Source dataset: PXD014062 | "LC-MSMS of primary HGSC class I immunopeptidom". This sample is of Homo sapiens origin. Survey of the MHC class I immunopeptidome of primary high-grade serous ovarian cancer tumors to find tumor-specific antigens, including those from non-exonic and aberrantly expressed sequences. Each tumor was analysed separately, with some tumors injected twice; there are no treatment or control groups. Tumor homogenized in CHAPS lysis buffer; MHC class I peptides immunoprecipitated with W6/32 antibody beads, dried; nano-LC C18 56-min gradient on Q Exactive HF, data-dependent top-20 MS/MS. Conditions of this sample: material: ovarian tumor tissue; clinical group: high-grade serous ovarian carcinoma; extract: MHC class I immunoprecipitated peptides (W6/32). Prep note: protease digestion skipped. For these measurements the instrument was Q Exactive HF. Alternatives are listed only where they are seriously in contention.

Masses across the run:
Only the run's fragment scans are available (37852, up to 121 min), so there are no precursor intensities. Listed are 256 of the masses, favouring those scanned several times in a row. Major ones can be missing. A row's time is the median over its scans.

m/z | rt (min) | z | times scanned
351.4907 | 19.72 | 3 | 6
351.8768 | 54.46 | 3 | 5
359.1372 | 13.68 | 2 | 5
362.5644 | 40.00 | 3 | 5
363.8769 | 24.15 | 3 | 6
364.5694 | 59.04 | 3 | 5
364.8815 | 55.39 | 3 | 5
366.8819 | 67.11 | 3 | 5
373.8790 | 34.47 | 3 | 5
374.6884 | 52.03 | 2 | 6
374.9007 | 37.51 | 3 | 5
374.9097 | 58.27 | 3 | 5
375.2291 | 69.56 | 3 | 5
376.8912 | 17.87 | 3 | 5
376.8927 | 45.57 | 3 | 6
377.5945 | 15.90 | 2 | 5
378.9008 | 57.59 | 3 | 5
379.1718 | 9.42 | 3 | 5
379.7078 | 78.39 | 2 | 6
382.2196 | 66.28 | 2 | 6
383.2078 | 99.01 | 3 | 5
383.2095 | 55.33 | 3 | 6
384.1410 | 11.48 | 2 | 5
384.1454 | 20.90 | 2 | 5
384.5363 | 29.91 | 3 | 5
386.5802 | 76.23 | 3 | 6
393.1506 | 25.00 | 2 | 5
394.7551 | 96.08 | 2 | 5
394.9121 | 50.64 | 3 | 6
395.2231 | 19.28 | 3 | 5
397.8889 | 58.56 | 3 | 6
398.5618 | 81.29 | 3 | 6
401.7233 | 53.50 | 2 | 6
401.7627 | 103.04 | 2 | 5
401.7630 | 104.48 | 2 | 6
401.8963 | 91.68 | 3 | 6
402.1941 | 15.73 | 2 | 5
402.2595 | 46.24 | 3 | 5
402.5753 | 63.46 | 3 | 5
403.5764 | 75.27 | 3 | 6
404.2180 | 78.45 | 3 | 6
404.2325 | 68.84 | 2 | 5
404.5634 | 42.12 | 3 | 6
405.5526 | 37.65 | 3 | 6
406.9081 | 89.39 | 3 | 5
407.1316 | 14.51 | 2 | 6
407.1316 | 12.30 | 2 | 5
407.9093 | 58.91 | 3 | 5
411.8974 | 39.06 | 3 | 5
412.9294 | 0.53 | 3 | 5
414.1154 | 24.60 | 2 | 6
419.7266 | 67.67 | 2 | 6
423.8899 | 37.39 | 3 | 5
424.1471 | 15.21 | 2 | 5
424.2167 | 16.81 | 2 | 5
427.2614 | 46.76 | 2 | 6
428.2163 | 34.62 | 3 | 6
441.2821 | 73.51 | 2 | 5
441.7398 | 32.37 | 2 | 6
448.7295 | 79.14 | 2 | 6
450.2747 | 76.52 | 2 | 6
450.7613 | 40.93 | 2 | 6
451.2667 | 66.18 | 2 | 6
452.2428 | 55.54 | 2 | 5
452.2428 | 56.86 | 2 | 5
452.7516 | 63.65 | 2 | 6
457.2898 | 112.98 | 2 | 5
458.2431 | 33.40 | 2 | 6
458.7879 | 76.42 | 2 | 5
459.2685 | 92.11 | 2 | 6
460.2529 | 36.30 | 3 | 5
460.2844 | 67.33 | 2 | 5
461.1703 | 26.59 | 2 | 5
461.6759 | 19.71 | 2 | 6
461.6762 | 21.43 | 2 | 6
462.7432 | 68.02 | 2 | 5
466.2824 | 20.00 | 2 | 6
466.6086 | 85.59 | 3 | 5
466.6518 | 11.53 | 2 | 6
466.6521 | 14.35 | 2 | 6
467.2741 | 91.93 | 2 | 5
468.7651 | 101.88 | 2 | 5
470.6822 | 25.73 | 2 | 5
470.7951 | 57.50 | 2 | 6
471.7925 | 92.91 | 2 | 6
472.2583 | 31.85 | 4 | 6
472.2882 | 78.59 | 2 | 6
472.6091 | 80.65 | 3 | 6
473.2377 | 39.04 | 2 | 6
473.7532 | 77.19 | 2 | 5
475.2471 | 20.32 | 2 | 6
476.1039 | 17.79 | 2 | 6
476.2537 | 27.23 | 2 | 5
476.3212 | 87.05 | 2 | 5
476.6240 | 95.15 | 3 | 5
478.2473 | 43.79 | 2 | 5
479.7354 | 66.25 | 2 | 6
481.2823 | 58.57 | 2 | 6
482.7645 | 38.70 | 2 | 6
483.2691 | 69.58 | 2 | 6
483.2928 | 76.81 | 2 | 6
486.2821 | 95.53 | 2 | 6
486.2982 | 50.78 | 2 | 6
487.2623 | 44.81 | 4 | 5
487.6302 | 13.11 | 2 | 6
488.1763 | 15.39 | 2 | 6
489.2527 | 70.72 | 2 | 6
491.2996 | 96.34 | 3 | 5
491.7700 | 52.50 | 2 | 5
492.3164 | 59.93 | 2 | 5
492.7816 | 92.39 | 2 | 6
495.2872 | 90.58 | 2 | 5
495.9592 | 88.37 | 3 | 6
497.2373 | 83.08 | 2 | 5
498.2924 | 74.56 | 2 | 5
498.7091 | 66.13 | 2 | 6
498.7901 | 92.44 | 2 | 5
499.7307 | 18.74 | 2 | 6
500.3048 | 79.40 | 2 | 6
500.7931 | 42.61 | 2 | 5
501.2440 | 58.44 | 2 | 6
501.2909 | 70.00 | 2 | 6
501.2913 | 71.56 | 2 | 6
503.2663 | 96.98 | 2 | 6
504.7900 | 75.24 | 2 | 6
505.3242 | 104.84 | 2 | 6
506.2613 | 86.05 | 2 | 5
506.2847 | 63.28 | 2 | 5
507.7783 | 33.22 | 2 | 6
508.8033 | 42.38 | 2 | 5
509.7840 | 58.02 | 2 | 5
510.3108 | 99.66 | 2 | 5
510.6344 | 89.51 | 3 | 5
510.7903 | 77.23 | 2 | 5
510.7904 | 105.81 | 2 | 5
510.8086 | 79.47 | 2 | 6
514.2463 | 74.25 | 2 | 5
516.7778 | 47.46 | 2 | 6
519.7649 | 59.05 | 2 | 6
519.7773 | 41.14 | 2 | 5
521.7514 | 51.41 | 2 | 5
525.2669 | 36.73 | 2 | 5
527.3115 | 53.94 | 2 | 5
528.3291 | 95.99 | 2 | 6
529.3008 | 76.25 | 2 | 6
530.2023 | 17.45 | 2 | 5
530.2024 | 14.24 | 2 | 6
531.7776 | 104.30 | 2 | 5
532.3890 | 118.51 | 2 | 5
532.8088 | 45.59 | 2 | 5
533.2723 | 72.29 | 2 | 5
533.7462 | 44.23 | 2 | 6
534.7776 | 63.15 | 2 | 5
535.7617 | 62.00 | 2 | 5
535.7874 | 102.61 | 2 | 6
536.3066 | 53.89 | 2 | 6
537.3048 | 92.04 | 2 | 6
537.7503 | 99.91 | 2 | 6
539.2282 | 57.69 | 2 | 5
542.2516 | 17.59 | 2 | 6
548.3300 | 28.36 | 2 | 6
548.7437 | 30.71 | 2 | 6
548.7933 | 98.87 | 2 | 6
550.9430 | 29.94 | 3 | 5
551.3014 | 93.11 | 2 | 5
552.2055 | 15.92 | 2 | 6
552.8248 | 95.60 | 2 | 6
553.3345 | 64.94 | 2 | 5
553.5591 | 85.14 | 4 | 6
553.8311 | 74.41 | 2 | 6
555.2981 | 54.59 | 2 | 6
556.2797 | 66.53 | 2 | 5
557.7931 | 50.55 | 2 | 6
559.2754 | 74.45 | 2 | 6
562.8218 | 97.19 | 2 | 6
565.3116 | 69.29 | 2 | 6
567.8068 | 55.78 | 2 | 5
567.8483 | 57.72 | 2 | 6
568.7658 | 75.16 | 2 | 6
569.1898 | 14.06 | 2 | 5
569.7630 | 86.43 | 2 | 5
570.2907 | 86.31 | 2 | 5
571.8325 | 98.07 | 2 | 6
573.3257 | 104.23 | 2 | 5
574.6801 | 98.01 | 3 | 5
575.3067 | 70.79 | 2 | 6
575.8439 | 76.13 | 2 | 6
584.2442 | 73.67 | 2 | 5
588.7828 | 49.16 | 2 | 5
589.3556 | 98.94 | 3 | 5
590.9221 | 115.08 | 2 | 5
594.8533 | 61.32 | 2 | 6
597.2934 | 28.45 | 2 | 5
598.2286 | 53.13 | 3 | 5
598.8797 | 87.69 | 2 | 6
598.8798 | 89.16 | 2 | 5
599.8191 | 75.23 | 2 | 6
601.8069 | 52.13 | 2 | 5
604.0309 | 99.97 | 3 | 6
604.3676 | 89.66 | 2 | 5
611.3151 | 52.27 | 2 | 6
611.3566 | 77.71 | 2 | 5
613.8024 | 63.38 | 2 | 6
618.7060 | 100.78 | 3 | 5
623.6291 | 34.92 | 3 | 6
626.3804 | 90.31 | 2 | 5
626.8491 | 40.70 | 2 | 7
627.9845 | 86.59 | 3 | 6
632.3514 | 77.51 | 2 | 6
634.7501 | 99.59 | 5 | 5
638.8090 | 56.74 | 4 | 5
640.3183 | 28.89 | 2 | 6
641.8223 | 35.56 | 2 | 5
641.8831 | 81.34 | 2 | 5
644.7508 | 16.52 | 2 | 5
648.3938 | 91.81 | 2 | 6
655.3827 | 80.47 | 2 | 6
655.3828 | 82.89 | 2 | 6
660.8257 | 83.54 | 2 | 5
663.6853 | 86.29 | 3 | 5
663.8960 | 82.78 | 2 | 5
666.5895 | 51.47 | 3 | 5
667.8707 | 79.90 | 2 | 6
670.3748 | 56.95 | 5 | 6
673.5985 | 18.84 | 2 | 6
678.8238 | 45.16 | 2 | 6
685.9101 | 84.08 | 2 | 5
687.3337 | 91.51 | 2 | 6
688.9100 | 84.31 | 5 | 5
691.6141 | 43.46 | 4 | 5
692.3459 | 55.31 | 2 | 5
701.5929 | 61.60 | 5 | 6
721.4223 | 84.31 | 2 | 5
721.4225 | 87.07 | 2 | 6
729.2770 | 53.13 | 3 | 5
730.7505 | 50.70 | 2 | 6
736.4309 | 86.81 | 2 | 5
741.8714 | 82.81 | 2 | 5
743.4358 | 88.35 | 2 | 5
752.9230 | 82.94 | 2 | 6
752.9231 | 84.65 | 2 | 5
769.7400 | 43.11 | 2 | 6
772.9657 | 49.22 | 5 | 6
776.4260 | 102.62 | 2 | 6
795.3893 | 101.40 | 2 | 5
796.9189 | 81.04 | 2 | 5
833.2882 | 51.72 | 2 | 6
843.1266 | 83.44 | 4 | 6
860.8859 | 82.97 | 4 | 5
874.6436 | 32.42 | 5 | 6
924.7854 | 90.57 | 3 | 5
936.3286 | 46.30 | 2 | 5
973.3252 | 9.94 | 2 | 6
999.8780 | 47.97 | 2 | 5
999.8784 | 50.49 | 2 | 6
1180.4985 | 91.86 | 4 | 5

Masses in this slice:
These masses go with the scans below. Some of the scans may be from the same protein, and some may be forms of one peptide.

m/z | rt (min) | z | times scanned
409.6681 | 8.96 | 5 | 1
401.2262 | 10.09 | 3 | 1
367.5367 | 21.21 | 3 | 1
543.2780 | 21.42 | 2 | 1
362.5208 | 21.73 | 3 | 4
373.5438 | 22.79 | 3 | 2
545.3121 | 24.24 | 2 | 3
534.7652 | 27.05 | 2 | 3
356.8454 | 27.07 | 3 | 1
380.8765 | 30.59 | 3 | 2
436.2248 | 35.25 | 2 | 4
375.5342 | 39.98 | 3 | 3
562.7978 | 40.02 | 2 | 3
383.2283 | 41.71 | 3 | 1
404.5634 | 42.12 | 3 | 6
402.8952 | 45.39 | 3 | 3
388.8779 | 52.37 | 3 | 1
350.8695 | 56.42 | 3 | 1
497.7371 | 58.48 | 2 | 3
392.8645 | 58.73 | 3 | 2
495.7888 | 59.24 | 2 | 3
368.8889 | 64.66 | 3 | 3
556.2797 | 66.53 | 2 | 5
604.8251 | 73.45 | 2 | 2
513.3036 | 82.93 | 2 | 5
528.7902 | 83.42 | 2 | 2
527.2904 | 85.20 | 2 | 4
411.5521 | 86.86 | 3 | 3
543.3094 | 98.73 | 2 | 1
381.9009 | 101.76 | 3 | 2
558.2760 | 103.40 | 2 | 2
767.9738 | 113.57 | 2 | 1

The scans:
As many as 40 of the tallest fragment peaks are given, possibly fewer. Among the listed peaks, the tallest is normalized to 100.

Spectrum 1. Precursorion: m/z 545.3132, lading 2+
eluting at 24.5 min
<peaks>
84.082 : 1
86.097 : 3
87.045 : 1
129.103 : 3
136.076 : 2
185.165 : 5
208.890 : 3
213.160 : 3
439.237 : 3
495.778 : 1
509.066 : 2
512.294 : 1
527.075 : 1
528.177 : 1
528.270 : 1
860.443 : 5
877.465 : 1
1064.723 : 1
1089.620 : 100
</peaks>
Annotation: -
Potential peptides: no reliable match

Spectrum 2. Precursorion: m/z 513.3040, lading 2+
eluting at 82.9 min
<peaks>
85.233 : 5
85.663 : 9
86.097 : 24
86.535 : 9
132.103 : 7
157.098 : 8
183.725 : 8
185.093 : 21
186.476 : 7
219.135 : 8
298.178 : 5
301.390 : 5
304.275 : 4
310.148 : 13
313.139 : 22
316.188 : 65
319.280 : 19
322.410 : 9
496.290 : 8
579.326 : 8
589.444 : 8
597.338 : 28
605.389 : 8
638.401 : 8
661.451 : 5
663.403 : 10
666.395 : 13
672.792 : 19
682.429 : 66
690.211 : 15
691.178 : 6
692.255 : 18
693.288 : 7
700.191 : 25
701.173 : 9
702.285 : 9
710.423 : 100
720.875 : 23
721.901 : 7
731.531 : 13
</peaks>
Annotation:
- 86.097: Imm-L/I
- 132.103: y1+
- 219.135: y2+
- 298.178: y3-H2O+
- 316.188: y3+
- 496.290: b4+
- 579.326: b5-H2O+
- 597.338: b5+
- 682.429: a6+
- 710.423: b6+
Potential peptides:
1. RLPETLPSL | high

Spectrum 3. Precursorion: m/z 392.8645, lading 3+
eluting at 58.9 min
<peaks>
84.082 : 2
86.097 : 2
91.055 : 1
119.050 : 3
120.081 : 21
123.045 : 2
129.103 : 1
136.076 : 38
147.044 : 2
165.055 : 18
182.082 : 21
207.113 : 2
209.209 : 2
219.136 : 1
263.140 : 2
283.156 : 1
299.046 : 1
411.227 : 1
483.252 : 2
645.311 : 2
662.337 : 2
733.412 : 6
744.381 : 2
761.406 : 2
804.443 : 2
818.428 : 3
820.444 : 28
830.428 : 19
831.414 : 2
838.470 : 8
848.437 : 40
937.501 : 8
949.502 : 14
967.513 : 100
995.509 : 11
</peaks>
Annotation:
- 120.081: Imm-F
- 136.076: Imm-Y
- 182.082: y1+
- 645.311: b5-NH3+
- 662.337: b5+
- 733.412: a6+
- 744.381: b6-NH3+
- 761.406: b6+
- 820.444: a7+
- 830.428: b7-H2O+
- 831.414: b7-NH3+
- 848.437: b7+
- 967.513: a8+
- 995.509: b8+
Potential peptides:
1. ERYRGVSFY | high

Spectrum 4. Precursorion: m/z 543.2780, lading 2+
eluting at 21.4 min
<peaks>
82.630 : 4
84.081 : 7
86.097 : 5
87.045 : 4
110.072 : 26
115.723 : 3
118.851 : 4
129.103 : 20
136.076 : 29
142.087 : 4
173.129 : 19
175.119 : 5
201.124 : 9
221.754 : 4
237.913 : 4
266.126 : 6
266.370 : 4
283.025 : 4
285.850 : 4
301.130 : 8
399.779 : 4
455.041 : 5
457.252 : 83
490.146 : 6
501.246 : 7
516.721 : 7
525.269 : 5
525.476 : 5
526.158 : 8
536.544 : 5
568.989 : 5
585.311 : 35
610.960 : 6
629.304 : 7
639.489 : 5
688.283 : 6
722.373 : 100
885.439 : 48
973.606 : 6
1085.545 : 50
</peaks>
Annotation:
- 86.097: Imm-L/I
- 110.072: Imm-H
- 136.076: Imm-Y
- 173.129: a2+
- 175.119: y1+
- 201.124: b2+
- 266.126: internal HQ
- 301.130: internal YH
- 457.252: y4+
- 501.246: b4+
- 585.311: y5+
- 629.304: b5+
- 722.373: y6+
- 885.439: y7+
- 1085.545: precursor+
Potential peptides:
1. SLYHQPANR | high

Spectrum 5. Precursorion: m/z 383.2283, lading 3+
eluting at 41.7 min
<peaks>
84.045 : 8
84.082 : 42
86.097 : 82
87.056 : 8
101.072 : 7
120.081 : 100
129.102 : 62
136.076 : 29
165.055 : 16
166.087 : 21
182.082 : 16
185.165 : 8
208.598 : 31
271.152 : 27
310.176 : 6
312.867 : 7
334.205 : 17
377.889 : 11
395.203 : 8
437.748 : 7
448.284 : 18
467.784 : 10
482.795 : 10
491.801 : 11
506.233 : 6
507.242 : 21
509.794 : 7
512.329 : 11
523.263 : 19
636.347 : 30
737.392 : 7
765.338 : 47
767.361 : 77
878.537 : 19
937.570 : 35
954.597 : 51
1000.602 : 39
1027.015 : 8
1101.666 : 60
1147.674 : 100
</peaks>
Annotation:
- 84.082: Imm-K-NH3
- 86.097: Imm-L/I
- 87.056: a1+
- 120.081: Imm-F
- 166.087: y1+
- 271.152: b2+
- 448.284: b7++
- 482.795: b8-H2O++
- 491.801: b8++
- 506.233: y4-NH3+
- 512.329: b4+
- 523.263: y4+
- 636.347: y5+
- 878.537: b7-NH3+
- 1147.674: precursor+
Potential peptides:
1. NRIKIRNSF | high

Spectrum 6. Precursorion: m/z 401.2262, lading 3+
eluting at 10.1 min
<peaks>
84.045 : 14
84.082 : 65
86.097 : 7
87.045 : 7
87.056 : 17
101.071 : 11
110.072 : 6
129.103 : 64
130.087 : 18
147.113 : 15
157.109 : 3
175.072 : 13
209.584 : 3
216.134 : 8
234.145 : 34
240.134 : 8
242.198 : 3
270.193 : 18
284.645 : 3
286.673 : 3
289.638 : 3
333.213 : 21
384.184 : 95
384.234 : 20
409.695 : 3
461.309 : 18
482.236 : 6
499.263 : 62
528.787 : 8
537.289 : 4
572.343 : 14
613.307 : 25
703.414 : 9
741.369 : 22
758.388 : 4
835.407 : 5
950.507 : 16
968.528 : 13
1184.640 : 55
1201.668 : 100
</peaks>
Annotation:
- 84.045: Imm-Q-NH3
- 84.082: Imm-K-NH3
- 86.097: Imm-L/I
- 87.056: Imm-N
- 101.071: Imm-Q
- 129.103: y1-H2O+
- 130.087: y1-NH3+
- 147.113: y1+
- 216.134: y2-H2O+
- 234.145: y2+
- 242.198: a2+
- 270.193: b2+
- 286.673: y5-NH3++
- 333.213: y3+
- 384.234: b3+
- 461.309: y4+
- 482.236: b4-NH3+
- 499.263: b4+
- 572.343: y5-NH3+
- 613.307: b5+
- 703.414: y6+
- 741.369: b6+
- 968.528: b8+
- 1201.668: precursor+
Potential peptides:
1. RINDNQKVSK | high

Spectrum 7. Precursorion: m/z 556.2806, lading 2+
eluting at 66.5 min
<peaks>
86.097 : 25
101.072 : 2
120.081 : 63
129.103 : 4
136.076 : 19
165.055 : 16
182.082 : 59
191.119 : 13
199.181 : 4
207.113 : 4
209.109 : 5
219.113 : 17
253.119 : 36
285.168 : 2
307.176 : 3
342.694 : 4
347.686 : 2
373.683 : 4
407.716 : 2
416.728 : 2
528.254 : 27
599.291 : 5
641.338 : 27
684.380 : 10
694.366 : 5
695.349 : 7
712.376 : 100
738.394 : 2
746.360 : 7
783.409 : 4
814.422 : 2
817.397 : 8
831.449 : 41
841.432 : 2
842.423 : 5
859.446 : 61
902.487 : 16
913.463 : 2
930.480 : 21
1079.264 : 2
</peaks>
Annotation:
- 86.097: Imm-L/I
- 101.072: a1+
- 120.081: Imm-F
- 136.076: Imm-Y
- 182.082: y1+
- 191.119: internal AF-CO
- 219.113: internal AF
- 253.119: y2+
- 285.168: b2+
- 347.686: b6-H2O++
- 528.254: b4+
- 641.338: b5+
- 684.380: a6+
- 694.366: b6-H2O+
- 695.349: b6-NH3+
- 712.376: b6+
- 831.449: a7+
- 841.432: b7-H2O+
- 842.423: b7-NH3+
- 859.446: b7+
- 902.487: a8+
- 913.463: b8-NH3+
- 930.480: b8+
Potential peptides:
1. QRQDIAFAY | high

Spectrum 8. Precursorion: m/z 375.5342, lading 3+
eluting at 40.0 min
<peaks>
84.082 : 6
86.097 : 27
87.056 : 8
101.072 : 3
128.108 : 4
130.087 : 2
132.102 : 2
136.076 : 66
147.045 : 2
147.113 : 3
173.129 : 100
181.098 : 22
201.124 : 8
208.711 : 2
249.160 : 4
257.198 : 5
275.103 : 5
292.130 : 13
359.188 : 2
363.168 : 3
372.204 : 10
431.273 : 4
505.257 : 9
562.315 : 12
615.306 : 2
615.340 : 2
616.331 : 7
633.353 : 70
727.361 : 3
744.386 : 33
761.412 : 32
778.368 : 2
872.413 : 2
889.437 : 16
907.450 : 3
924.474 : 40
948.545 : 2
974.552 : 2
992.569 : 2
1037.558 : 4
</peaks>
Annotation:
- 84.082: Imm-K-NH3
- 86.097: Imm-L/I
- 101.072: Imm-Q
- 130.087: y1-NH3+
- 136.076: Imm-Y
- 147.113: y1+
- 173.129: a2+
- 201.124: b2+
- 292.130: internal YQ
- 359.188: internal AMR
- 363.168: internal YQA
- 431.273: y3+
- 562.315: y4+
- 616.331: y5-NH3+
- 633.353: y5+
- 744.386: y6-NH3+
- 761.412: y6+
- 907.450: y7-NH3+
- 924.474: y7+
- 1037.558: y8+
Potential peptides:
1. SLYQAMRQK | high

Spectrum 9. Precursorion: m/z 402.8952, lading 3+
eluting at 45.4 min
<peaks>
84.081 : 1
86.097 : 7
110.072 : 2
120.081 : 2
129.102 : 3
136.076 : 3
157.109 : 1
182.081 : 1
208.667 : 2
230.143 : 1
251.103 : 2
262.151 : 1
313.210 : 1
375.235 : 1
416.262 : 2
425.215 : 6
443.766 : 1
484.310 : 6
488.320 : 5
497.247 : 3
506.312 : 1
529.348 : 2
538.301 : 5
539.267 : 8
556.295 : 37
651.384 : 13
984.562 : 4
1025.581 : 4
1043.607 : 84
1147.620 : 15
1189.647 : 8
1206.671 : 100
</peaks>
Annotation:
- 86.097: Imm-L/I
- 136.076: Imm-Y
- 157.109: b2++
- 182.081: y1+
- 313.210: b2+
- 425.215: y3+
- 538.301: y4+
- 539.267: b4-NH3+
- 556.295: b4+
- 651.384: y5+
- 1206.671: precursor+
Potential peptides:
1. RRQDLLSRY | high

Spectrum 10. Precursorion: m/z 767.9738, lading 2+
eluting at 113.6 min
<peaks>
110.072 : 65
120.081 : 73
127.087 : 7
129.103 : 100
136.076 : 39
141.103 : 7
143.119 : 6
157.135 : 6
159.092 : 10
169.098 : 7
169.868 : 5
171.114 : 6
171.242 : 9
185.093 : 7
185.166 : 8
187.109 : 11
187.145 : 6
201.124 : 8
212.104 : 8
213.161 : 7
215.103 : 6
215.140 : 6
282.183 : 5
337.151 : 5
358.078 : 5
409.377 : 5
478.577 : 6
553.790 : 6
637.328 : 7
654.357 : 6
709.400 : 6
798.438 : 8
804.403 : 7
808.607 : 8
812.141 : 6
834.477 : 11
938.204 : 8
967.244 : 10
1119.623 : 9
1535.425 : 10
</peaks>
Annotation: -
Potential peptides: no reliable match

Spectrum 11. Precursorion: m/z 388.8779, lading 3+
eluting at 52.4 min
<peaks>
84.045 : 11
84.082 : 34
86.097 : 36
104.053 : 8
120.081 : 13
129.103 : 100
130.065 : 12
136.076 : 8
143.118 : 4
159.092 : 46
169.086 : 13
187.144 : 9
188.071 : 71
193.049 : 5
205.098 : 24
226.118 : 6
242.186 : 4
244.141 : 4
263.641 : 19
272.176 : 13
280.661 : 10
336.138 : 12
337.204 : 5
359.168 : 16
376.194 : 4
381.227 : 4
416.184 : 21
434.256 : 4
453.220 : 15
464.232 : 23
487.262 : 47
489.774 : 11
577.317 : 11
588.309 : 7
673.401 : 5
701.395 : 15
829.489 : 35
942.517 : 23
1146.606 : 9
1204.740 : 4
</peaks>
Annotation:
- 84.082: Imm-K-NH3
- 86.097: Imm-L/I
- 104.053: Imm-M
- 159.092: Imm-W
- 205.098: y1+
- 242.186: internal IK
- 244.141: b2+
- 336.138: y2+
- 359.168: b3+
- 464.232: y3+
- 487.262: b4+
- 577.317: y4+
- 588.309: b5+
- 673.401: a6+
- 701.395: b6+
- 829.489: b7+
- 942.517: b8-H2O+
Potential peptides:
1. SRDKTIKMW | high

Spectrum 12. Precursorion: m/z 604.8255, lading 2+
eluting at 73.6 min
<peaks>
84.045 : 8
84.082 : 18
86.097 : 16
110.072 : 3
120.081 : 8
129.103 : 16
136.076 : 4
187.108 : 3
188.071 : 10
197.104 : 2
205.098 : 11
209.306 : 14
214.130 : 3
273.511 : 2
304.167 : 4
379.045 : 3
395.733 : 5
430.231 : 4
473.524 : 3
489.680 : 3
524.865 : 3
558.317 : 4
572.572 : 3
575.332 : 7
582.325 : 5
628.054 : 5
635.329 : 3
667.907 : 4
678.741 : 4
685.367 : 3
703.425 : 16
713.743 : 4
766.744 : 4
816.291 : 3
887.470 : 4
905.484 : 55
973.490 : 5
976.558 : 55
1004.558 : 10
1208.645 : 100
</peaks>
Annotation:
- 84.082: Imm-K-NH3
- 86.097: Imm-L/I
- 120.081: Imm-F
- 197.104: b2-NH3+
- 205.098: y1+
- 214.130: b2+
- 304.167: y2+
- 395.733: b7++
- 430.231: internal KSDV
- 575.332: b5+
- 703.425: b6+
- 887.470: b8-H2O+
- 905.484: b8+
- 976.558: a9+
- 1004.558: b9+
- 1208.645: precursor+
Potential peptides:
1. GRFTIKSDVW | high

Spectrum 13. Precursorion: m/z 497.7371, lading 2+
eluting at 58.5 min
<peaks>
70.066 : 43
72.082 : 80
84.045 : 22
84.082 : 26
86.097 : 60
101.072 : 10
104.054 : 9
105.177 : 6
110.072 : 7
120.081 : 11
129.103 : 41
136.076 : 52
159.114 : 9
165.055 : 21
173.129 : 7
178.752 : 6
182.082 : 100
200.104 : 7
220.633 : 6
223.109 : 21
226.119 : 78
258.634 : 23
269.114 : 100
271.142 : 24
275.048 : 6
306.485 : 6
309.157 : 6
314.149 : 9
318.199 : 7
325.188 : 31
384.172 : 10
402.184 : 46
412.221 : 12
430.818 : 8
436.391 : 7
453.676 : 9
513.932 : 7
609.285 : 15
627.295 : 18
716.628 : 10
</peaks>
Annotation:
- 70.066: Imm-P
- 72.082: Imm-V
- 84.045: Imm-Q-NH3
- 101.072: a1+
- 104.054: Imm-M
- 136.076: Imm-Y
- 182.082: y1+
- 200.104: b2+
- 226.119: internal PQ
- 269.114: y2+
- 271.142: b3+
- 325.188: internal PQV
- 384.172: b4-H2O+
- 402.184: b4+
- 412.221: internal PQVS
- 609.285: b6-H2O+
- 627.295: b6+
Potential peptides:
1. QAAMPQVSY | high

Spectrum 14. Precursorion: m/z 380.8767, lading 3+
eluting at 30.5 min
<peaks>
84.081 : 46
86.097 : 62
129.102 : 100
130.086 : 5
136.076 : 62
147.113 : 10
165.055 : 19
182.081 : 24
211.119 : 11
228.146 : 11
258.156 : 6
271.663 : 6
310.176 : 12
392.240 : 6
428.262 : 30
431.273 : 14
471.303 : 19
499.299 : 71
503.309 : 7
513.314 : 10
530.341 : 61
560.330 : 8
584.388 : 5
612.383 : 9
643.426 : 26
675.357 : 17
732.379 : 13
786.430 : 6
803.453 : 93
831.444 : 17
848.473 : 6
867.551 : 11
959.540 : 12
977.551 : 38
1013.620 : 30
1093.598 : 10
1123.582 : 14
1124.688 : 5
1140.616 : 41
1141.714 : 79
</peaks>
Annotation:
- 84.081: Imm-K-NH3
- 136.076: Imm-Y
- 182.081: y1+
- 211.119: b2-NH3+
- 228.146: b2+
- 271.663: b5-H2O++
- 310.176: y2+
- 503.309: b4+
- 560.330: b5+
- 675.357: b6+
- 732.379: b7+
- 803.453: a8+
- 831.444: b8+
- 959.540: b9+
- 1140.616: precursor+
Potential peptides:
1. ARFKGDGVKY | high
Probably mixed in: RTLGAIVRQK [z=3] - y1+ 147.113, b2+ 258.156, b4+ 428.262, y3+ 431.273, b5+ 499.299, y4+ 530.341, b6+ 612.383, y5+ 643.426, b8+ 867.551

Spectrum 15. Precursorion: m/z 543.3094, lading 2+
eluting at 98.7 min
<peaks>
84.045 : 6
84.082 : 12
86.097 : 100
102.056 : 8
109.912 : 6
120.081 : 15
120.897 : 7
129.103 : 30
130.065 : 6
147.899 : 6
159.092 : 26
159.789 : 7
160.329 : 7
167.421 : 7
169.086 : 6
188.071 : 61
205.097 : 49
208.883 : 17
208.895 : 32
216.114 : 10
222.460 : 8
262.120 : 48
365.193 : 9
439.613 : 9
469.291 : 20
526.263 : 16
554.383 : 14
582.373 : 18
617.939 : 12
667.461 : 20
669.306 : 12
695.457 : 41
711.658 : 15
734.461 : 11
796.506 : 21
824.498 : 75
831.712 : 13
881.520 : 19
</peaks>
Annotation:
- 84.045: Imm-E-H2O
- 86.097: Imm-L/I
- 102.056: Imm-E
- 159.092: Imm-W
- 205.097: y1+
- 262.120: y2+
- 469.291: b4+
- 582.373: b5+
- 667.461: a6+
- 695.457: b6+
- 796.506: a7+
- 824.498: b7+
- 881.520: b8+
Potential peptides:
1. ARIQILEGW | high

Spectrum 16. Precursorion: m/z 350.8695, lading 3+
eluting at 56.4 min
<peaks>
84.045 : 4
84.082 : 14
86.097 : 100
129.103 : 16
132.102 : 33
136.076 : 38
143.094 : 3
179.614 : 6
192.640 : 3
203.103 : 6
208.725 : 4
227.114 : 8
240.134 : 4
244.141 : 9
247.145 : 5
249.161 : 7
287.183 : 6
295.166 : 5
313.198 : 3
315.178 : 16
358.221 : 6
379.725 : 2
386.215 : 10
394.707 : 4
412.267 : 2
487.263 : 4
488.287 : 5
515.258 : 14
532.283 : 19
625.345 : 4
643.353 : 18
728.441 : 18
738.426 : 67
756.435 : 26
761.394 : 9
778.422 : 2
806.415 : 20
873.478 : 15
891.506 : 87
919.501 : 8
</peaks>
Annotation:
- 84.045: Imm-E-H2O
- 84.082: Imm-K-NH3
- 86.097: Imm-L/I
- 132.102: y1+
- 136.076: Imm-Y
- 227.114: b2-NH3+
- 244.141: b2+
- 287.183: a3+
- 295.166: y2+
- 315.178: b3+
- 358.221: a4+
- 386.215: b4+
- 487.263: a5+
- 515.258: b5+
- 625.345: b6-H2O+
- 643.353: b6+
- 728.441: a7+
- 738.426: b7-H2O+
- 756.435: b7+
- 891.506: a8+
- 919.501: b8+
Potential peptides:
1. SRAAEKLYL | high

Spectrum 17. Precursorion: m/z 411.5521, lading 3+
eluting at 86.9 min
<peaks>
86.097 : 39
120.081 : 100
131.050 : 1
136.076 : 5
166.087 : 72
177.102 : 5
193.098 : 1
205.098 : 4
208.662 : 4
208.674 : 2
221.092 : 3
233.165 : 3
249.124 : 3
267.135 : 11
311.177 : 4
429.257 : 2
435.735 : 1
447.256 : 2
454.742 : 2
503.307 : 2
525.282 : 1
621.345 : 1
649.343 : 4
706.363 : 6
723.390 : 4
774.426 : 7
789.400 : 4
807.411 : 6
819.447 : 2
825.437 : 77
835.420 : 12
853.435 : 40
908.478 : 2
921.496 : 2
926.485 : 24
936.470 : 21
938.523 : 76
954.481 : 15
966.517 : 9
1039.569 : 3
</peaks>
Annotation:
- 86.097: Imm-L/I
- 120.081: Imm-F
- 136.076: Imm-Y
- 166.087: y1+
- 177.102: internal GF-CO
- 193.098: internal GY-CO
- 205.098: internal GF
- 221.092: internal GY
- 249.124: y2-H2O+
- 267.135: y2+
- 429.257: b4+
- 525.282: b10-H2O++
- 621.345: a6+
- 649.343: b6+
- 706.363: b7+
- 825.437: a8+
- 835.420: b8-H2O+
- 853.435: b8+
- 938.523: a9+
- 966.517: b9+
Potential peptides:
1. GRSKGYGFITF | high

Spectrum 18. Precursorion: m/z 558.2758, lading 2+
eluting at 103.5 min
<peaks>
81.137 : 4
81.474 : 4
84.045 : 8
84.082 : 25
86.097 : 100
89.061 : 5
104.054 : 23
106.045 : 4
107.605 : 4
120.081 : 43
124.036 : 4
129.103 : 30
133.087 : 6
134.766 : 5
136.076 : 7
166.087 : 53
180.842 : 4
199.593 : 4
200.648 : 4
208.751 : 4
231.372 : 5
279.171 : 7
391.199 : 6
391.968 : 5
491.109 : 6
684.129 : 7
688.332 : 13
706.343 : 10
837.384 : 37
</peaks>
Annotation:
- 84.082: Imm-K-NH3
- 86.097: Imm-L/I
- 104.054: Imm-M
- 120.081: Imm-F
- 166.087: y1+
- 279.171: y2+
- 391.199: b3+
- 688.332: b6-H2O+
- 706.343: b6+
- 837.384: b7+
Potential peptides:
1. KFDDVTMLF | high

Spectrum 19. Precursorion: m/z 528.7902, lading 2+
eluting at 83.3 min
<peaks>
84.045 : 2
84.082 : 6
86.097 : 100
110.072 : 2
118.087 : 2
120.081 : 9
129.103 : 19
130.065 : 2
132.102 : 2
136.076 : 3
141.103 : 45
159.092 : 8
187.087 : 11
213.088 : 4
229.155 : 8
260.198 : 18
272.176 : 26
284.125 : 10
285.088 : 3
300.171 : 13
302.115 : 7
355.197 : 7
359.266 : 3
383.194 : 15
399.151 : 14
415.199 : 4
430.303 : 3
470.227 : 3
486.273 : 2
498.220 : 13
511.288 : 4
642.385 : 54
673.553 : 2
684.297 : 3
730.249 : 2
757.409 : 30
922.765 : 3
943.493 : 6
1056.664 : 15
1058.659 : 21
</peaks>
Annotation:
- 84.082: Imm-K-NH3
- 86.097: Imm-L/I
- 132.102: y1+
- 159.092: Imm-W
- 213.088: internal DP
- 260.198: y2+
- 272.176: a2+
- 284.125: internal PDA
- 300.171: b2+
- 302.115: internal WD
- 359.266: y3+
- 383.194: internal PDAV
- 399.151: internal DPDA
- 415.199: b3+
- 430.303: y4+
- 511.288: internal PDAVK
- 642.385: y6+
- 757.409: y7+
- 943.493: y8+
Potential peptides:
1. IWDPDAVKI | high

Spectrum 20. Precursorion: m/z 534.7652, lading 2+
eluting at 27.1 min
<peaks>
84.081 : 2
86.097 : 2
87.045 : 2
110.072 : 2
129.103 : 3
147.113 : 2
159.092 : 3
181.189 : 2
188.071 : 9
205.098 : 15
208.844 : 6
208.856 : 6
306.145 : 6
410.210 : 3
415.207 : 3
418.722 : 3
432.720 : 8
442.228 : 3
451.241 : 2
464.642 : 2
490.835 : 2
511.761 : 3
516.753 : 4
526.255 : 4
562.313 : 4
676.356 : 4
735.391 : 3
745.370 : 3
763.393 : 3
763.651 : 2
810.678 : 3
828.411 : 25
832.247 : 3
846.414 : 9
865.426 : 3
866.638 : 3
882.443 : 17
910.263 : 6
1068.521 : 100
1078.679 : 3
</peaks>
Annotation:
- 84.081: Imm-K-NH3
- 159.092: Imm-W
- 205.098: y1+
- 306.145: y2+
- 432.720: b8++
- 526.255: precursor-NH3++
- 562.313: b5+
- 676.356: b6+
- 735.391: a7+
- 745.370: b7-H2O+
- 763.393: b7+
- 846.414: b8-H2O+
- 1068.521: precursor+
Potential peptides:
1. YRGGKNSTW | high

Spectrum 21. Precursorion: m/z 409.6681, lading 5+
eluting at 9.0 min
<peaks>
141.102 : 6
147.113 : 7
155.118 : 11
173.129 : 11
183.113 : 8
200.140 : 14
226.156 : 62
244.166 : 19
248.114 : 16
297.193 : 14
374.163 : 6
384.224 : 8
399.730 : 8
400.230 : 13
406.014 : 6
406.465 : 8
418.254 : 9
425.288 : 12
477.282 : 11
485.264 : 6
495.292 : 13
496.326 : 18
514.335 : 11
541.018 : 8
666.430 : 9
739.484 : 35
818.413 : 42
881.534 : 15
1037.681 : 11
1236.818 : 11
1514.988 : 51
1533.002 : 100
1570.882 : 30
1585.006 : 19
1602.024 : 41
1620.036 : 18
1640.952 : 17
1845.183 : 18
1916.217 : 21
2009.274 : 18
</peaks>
Annotation:
- 147.113: y1+
- 183.113: b2-NH3+
- 200.140: b2+
- 226.156: y2-H2O+
- 244.166: y2+
- 297.193: b3+
- 384.224: internal APKS
- 425.288: b4+
- 495.292: b5-NH3+
- 496.326: internal PAKAK
- 514.335: y5+
- 739.484: y7+
- 1037.681: y10+
- 1236.818: y12+
- 1533.002: y15+
- 1585.006: b16-NH3+
- 1602.024: b16+
- 1620.036: y16+
- 1845.183: y18+
- 1916.217: y19+
Potential peptides:
1. KAPKSPAKAKAVKPKAAKPK | high

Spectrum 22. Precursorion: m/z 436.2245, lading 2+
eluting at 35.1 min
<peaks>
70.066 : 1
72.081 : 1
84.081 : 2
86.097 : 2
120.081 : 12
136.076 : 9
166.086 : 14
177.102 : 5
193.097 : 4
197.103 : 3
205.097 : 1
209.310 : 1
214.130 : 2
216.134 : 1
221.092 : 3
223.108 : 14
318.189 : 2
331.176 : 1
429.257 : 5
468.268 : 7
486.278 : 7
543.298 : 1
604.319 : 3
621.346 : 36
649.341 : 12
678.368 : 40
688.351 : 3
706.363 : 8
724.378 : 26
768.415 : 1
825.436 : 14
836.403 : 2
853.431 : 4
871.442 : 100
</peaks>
Relative to scan 17, the neutral mass is about 361.20 Da lighter. The peaks in common include scan 17's b4+, b6+, b7+ and y1+.
Annotation:
- 84.081: Imm-K-NH3
- 120.081: Imm-F
- 136.076: Imm-Y
- 166.086: y1+
- 197.103: b2-NH3+
- 205.097: y2-H2O+
- 214.130: b2+
- 223.108: y2+
- 429.257: b4+
- 468.268: b5-H2O+
- 486.278: b5+
- 621.346: a6+
- 649.341: b6+
- 678.368: a7+
- 688.351: b7-H2O+
- 706.363: b7+
- 871.442: precursor+
Potential peptides:
1. GRSKGYGF | high

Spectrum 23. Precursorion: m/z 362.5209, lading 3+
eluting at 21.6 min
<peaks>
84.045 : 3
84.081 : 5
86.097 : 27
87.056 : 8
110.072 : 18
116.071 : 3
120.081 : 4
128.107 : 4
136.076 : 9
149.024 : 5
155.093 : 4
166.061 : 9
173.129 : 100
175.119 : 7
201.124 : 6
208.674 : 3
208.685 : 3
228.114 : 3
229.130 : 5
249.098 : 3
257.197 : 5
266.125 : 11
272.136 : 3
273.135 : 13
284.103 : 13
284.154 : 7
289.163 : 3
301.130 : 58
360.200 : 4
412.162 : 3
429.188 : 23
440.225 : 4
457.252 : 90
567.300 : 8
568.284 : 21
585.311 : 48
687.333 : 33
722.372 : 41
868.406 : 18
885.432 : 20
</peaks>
Same neutral mass as scan 4, in a different charge state and at about the same time. Recurring here: scan 4's b2+, y1+, y4+, y5+, y6+ and y7+.
Annotation:
- 84.045: Imm-Q-NH3
- 86.097: Imm-L/I
- 87.056: Imm-N
- 110.072: Imm-H
- 136.076: Imm-Y
- 173.129: a2+
- 175.119: y1+
- 201.124: b2+
- 229.130: y4++
- 266.125: internal HQ
- 272.136: y2-NH3+
- 273.135: internal YH-CO
- 289.163: y2+
- 301.130: internal YH
- 360.200: y3+
- 429.188: internal YHQ
- 440.225: y4-NH3+
- 457.252: y4+
- 568.284: y5-NH3+
- 585.311: y5+
- 722.372: y6+
- 868.406: y7-NH3+
- 885.432: y7+
Potential peptides:
1. SLYHQPANR | high

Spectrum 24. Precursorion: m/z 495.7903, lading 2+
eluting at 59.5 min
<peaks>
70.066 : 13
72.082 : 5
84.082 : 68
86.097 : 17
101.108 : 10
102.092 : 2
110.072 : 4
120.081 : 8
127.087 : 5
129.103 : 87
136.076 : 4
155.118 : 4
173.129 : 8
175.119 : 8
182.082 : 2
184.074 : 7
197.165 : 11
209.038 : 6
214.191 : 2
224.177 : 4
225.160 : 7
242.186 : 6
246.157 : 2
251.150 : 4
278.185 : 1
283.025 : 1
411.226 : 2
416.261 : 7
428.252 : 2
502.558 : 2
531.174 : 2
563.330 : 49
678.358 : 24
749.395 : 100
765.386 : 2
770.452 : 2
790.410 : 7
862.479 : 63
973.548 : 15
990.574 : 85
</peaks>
Annotation:
- 84.082: Imm-K-NH3
- 86.097: Imm-L/I
- 101.108: a1+
- 120.081: Imm-F
- 175.119: y1+
- 214.191: a2+
- 224.177: b2-H2O+
- 225.160: b2-NH3+
- 242.186: b2+
- 246.157: y2+
- 411.226: b4-NH3+
- 416.261: y4+
- 428.252: b4+
- 563.330: y5+
- 678.358: y6+
- 749.395: y7+
- 862.479: y8+
- 990.574: precursor+
Potential peptides:
1. KIADFGLAR | low
2. KLADFGLAR | very low
I/L variants: identical fragment masses.

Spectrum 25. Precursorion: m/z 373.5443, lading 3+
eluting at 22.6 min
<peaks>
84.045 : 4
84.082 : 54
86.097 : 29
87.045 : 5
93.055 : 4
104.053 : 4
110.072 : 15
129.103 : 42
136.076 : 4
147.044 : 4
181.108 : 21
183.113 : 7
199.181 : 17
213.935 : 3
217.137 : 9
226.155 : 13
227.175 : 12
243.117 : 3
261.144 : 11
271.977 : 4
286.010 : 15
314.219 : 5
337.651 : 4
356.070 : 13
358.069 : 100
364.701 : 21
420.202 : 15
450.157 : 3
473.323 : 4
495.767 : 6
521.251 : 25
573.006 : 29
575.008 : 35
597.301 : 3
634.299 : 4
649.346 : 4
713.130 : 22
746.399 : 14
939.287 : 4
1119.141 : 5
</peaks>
Annotation:
- 84.082: Imm-K-NH3
- 86.097: Imm-L/I
- 104.053: Imm-M
- 243.117: b2-NH3+
- 364.701: y6-H2O++
- 420.202: y3+
- 495.767: y8++
- 521.251: y4+
- 649.346: y5+
- 746.399: y6+
Potential peptides:
1. KMLPKTMNR | high

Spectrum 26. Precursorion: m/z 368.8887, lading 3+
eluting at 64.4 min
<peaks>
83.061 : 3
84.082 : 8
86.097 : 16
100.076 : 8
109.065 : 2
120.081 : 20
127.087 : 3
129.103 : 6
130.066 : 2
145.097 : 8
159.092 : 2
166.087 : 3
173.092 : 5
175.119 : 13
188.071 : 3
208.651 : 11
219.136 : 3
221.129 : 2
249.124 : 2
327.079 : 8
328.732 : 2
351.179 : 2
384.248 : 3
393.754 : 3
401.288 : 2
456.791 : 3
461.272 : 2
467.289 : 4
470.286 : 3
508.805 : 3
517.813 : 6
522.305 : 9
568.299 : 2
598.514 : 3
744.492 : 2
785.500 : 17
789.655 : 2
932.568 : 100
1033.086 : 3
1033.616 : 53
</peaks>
Annotation:
- 86.097: Imm-L/I
- 120.081: Imm-F
- 145.097: a2+
- 173.092: b2+
- 175.119: y1+
- 221.129: internal TF-CO
- 249.124: internal TF
- 328.732: y5++
- 384.248: y6-H2O++
- 401.288: y3+
- 785.500: y6+
- 932.568: y7+
- 1033.616: y8+
Potential peptides:
1. ATFERVLLR | high

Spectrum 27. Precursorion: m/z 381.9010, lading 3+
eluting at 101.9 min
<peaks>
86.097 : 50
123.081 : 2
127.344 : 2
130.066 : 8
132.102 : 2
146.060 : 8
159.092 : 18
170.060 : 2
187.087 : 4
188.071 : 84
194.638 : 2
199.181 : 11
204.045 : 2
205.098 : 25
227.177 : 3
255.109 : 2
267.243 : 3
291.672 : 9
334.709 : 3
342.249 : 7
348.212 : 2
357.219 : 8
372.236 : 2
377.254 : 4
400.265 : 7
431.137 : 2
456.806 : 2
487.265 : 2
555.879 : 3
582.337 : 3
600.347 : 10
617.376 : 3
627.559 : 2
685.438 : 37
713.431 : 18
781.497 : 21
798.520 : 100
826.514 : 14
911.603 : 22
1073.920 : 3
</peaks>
Annotation:
- 86.097: Imm-L/I
- 159.092: Imm-W
- 187.087: y1-H2O+
- 205.098: y1+
- 255.109: b2-NH3+
- 291.672: b5-H2O++
- 348.212: b6-H2O++
- 357.219: b6++
- 372.236: internal RSK
- 487.265: b4+
- 582.337: b5-H2O+
- 600.347: b5+
- 685.438: a6+
- 713.431: b6+
- 798.520: a7+
- 826.514: b7+
Potential peptides:
1. DRSKLILIW | high

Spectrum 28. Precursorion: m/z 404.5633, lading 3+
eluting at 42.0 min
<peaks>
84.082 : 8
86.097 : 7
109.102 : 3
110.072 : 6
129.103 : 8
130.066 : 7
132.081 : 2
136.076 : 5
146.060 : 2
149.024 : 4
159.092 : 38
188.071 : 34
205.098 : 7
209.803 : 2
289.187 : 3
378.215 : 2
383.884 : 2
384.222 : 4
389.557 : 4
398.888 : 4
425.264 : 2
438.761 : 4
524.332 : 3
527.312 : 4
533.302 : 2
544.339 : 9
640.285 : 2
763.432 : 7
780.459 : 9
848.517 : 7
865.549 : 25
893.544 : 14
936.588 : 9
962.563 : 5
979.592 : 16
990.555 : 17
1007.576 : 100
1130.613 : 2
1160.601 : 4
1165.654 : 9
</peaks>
Annotation:
- 84.082: Imm-K-NH3
- 86.097: Imm-L/I
- 159.092: Imm-W
- 205.098: y1+
- 398.888: precursor-NH3+++
- 438.761: b7-NH3++
- 763.432: b6-NH3+
- 780.459: b6+
- 865.549: a7+
- 893.544: b7+
- 979.592: a8+
- 990.555: b8-NH3+
- 1007.576: b8+
Potential peptides:
1. KRNPRQINW | fairly high

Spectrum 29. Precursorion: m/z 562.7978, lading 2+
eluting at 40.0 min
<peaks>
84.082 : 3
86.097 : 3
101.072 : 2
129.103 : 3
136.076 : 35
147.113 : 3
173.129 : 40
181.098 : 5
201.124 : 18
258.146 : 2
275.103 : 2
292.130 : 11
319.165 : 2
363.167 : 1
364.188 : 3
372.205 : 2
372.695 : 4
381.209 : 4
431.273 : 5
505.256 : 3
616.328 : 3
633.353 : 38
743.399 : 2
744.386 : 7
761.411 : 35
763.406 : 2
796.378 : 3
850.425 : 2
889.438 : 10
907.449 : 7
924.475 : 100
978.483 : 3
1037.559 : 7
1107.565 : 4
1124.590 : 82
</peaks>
The same neutral mass as scan 8, in a different charge state and at about the same time. The peaks in common include scan 8's b2+, y1+, y3+, y5+, y6+, y7+ and y8+.
Annotation:
- 84.082: Imm-K-NH3
- 86.097: Imm-L/I
- 101.072: Imm-Q
- 129.103: y1-H2O+
- 136.076: Imm-Y
- 147.113: y1+
- 173.129: a2+
- 201.124: b2+
- 258.146: y2-NH3+
- 292.130: internal YQ
- 363.167: internal YQA
- 364.188: b3+
- 372.695: y6-NH3++
- 381.209: y6++
- 431.273: y3+
- 616.328: y5-NH3+
- 633.353: y5+
- 744.386: y6-NH3+
- 761.411: y6+
- 850.425: b7+
- 907.449: y7-NH3+
- 924.475: y7+
- 978.483: b8+
- 1037.559: y8+
- 1124.590: precursor+
Potential peptides:
1. SLYQAMRQK | high

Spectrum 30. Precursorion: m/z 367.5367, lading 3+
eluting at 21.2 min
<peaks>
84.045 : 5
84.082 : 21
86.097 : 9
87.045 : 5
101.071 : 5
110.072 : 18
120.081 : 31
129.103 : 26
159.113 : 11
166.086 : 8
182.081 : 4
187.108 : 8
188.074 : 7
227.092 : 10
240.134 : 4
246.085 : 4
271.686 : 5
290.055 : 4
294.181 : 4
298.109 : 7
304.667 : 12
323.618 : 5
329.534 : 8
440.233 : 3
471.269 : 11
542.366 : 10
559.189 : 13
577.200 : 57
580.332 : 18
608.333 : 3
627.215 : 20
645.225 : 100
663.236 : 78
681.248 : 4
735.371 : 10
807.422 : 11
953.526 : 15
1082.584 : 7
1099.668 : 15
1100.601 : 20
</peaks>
Annotation:
- 84.045: Imm-Q-NH3
- 84.082: Imm-K-NH3
- 86.097: Imm-L/I
- 101.071: Imm-Q
- 110.072: Imm-H
- 120.081: Imm-F
- 166.086: y1+
- 294.181: y2+
- 304.667: b5++
- 471.269: b4+
- 807.422: b7+
- 1100.601: precursor+
Potential peptides:
1. NRISHAQKF | high

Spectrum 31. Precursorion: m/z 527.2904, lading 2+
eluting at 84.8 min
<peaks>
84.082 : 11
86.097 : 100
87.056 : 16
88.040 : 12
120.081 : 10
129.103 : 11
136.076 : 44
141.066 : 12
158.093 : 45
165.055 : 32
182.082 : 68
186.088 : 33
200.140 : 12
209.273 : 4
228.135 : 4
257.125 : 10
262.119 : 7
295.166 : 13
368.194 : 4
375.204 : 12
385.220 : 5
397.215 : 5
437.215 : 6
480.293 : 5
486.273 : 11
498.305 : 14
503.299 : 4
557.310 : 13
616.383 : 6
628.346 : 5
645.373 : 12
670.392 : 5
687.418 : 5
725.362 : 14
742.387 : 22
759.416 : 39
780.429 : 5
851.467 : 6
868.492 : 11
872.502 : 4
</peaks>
Annotation:
- 84.082: Imm-K-NH3
- 86.097: Imm-L/I
- 87.056: a1+
- 120.081: Imm-F
- 136.076: Imm-Y
- 158.093: a2+
- 182.082: y1+
- 186.088: b2+
- 200.140: internal AK
- 228.135: internal NL
- 257.125: b3+
- 262.119: internal FN
- 295.166: y2+
- 368.194: b4-NH3+
- 375.204: internal IFN
- 385.220: b4+
- 480.293: b5-H2O+
- 498.305: b5+
- 503.299: internal KIFN
- 628.346: b6-NH3+
- 645.373: b6+
- 742.387: b7-NH3+
- 759.416: b7+
- 780.429: y6-NH3+
- 851.467: y7-NH3+
- 868.492: y7+
- 872.502: b8+
Potential peptides:
1. NAAKIFNLY | high

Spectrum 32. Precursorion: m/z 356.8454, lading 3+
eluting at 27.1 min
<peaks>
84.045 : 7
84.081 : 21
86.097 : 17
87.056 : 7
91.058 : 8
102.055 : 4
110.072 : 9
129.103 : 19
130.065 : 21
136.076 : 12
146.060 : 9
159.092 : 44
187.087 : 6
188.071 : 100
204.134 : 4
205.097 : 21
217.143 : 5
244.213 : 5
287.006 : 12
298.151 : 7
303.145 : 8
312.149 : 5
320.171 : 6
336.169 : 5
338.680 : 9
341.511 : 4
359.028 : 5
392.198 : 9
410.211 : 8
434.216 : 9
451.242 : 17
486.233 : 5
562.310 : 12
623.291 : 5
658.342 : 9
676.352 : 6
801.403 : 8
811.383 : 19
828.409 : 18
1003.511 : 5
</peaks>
Same neutral mass as scan 20, in a different charge state and at about the same time. Recurring here: scan 20's b5+, b6+ and y1+.
Annotation:
- 84.081: Imm-K-NH3
- 87.056: Imm-N
- 136.076: Imm-Y
- 159.092: Imm-W
- 187.087: y1-H2O+
- 205.097: y1+
- 303.145: b2-NH3+
- 320.171: b2+
- 338.680: b6++
- 434.216: b4+
- 562.310: b5+
- 658.342: b6-H2O+
- 676.352: b6+
Potential peptides:
1. YRGGKNSTW | high

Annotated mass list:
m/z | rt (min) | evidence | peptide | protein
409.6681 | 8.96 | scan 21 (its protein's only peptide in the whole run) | KAPKSPAKAKAVKPKAAKPK | H1-4 (rests on one peptide)
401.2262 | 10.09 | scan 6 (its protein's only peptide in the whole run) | RINDNQKVSK | TNNT2 (rests on one peptide)
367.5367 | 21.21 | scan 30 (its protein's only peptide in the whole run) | NRISHAQKF | TNNT1 (rests on one peptide)
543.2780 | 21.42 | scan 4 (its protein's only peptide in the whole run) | SLYHQPANR | PALS1 (rests on one peptide)
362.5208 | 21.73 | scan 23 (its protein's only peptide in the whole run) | SLYHQPANR | PALS1 (rests on one peptide)
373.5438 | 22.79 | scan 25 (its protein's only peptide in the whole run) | KMLPKTMNR | ERBIN (rests on one peptide)
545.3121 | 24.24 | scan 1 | no label | -
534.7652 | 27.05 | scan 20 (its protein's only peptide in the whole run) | YRGGKNSTW | NCL (rests on one peptide)
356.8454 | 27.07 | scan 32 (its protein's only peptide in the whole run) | YRGGKNSTW | NCL (rests on one peptide)
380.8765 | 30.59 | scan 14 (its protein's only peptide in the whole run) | ARFKGDGVKY | DAB2 (rests on one peptide)
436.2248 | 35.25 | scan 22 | GRSKGYGF | RBM23 (or a close relative)
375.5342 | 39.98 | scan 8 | SLYQAMRQK | EPPK1
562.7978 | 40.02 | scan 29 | SLYQAMRQK | EPPK1
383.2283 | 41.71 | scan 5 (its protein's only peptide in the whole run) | NRIKIRNSF | ARHGAP5 (rests on one peptide)
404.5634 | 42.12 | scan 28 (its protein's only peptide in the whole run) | KRNPRQINW | RPL24 (rests on one peptide)
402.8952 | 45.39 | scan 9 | RRQDLLSRY | EPPK1
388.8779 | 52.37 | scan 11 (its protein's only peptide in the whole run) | SRDKTIKMW | PAFAH1B1 (rests on one peptide)
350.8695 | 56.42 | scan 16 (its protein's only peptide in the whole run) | SRAAEKLYL | SRP9 (rests on one peptide)
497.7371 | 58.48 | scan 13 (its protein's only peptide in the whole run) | QAAMPQVSY | PNMA1 (rests on one peptide)
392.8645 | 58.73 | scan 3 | ERYRGVSFY | MYO1C
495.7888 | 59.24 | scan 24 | KIADFGLAR (I or L uncertain) | YES1 (or a close relative)
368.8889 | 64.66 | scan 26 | ATFERVLLR | GUCY1A2
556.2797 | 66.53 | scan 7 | QRQDIAFAY | ANXA2
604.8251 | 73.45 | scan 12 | GRFTIKSDVW | YES1 (or a close relative)
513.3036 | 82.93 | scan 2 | RLPETLPSL | SCNN1A
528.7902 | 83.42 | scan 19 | IWDPDAVKI | DPYSL3
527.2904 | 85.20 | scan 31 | NAAKIFNLY | DPYSL3 (or a close relative)
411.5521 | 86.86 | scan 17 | GRSKGYGFITF | RBM23 (or a close relative)
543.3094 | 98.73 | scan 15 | ARIQILEGW | NQO1
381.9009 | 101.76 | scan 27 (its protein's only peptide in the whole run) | DRSKLILIW | RRP9 (rests on one peptide)
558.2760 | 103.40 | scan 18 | KFDDVTMLF | GUCY1A2
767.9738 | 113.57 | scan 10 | no label | -

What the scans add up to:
- Scans 8, 9 and 29: 2 peptides of Epiplakin (EPPK1, P58107). These scans cover residues 945-953 and 2467-2475 of its 5088 residues.
- Scans 12 and 24: 2 peptides of Tyrosine-protein kinase Yes (YES1, P07947). These scans cover residues 411-419 and 447-456 of its 543 residues. Each could also come from a close relative.
- Scans 17 and 22: 2 peptides of Probable RNA-binding protein 23 (RBM23, Q86U06). These scans cover residues 301-311 of its 439 residues. Each could also come from a close relative.
- Scans 18 and 26: 2 peptides of Guanylate cyclase soluble subunit alpha-2 (GUCY1A2, P33402). These scans cover residues 373-381 and 516-524 of its 732 residues.
- Scans 19 and 31: 2 peptides of Dihydropyrimidinase-related protein 3 (DPYSL3, Q14195). These scans cover residues 387-395 and 411-419 of its 570 residues. 1 of the peptides could also come from a close relative.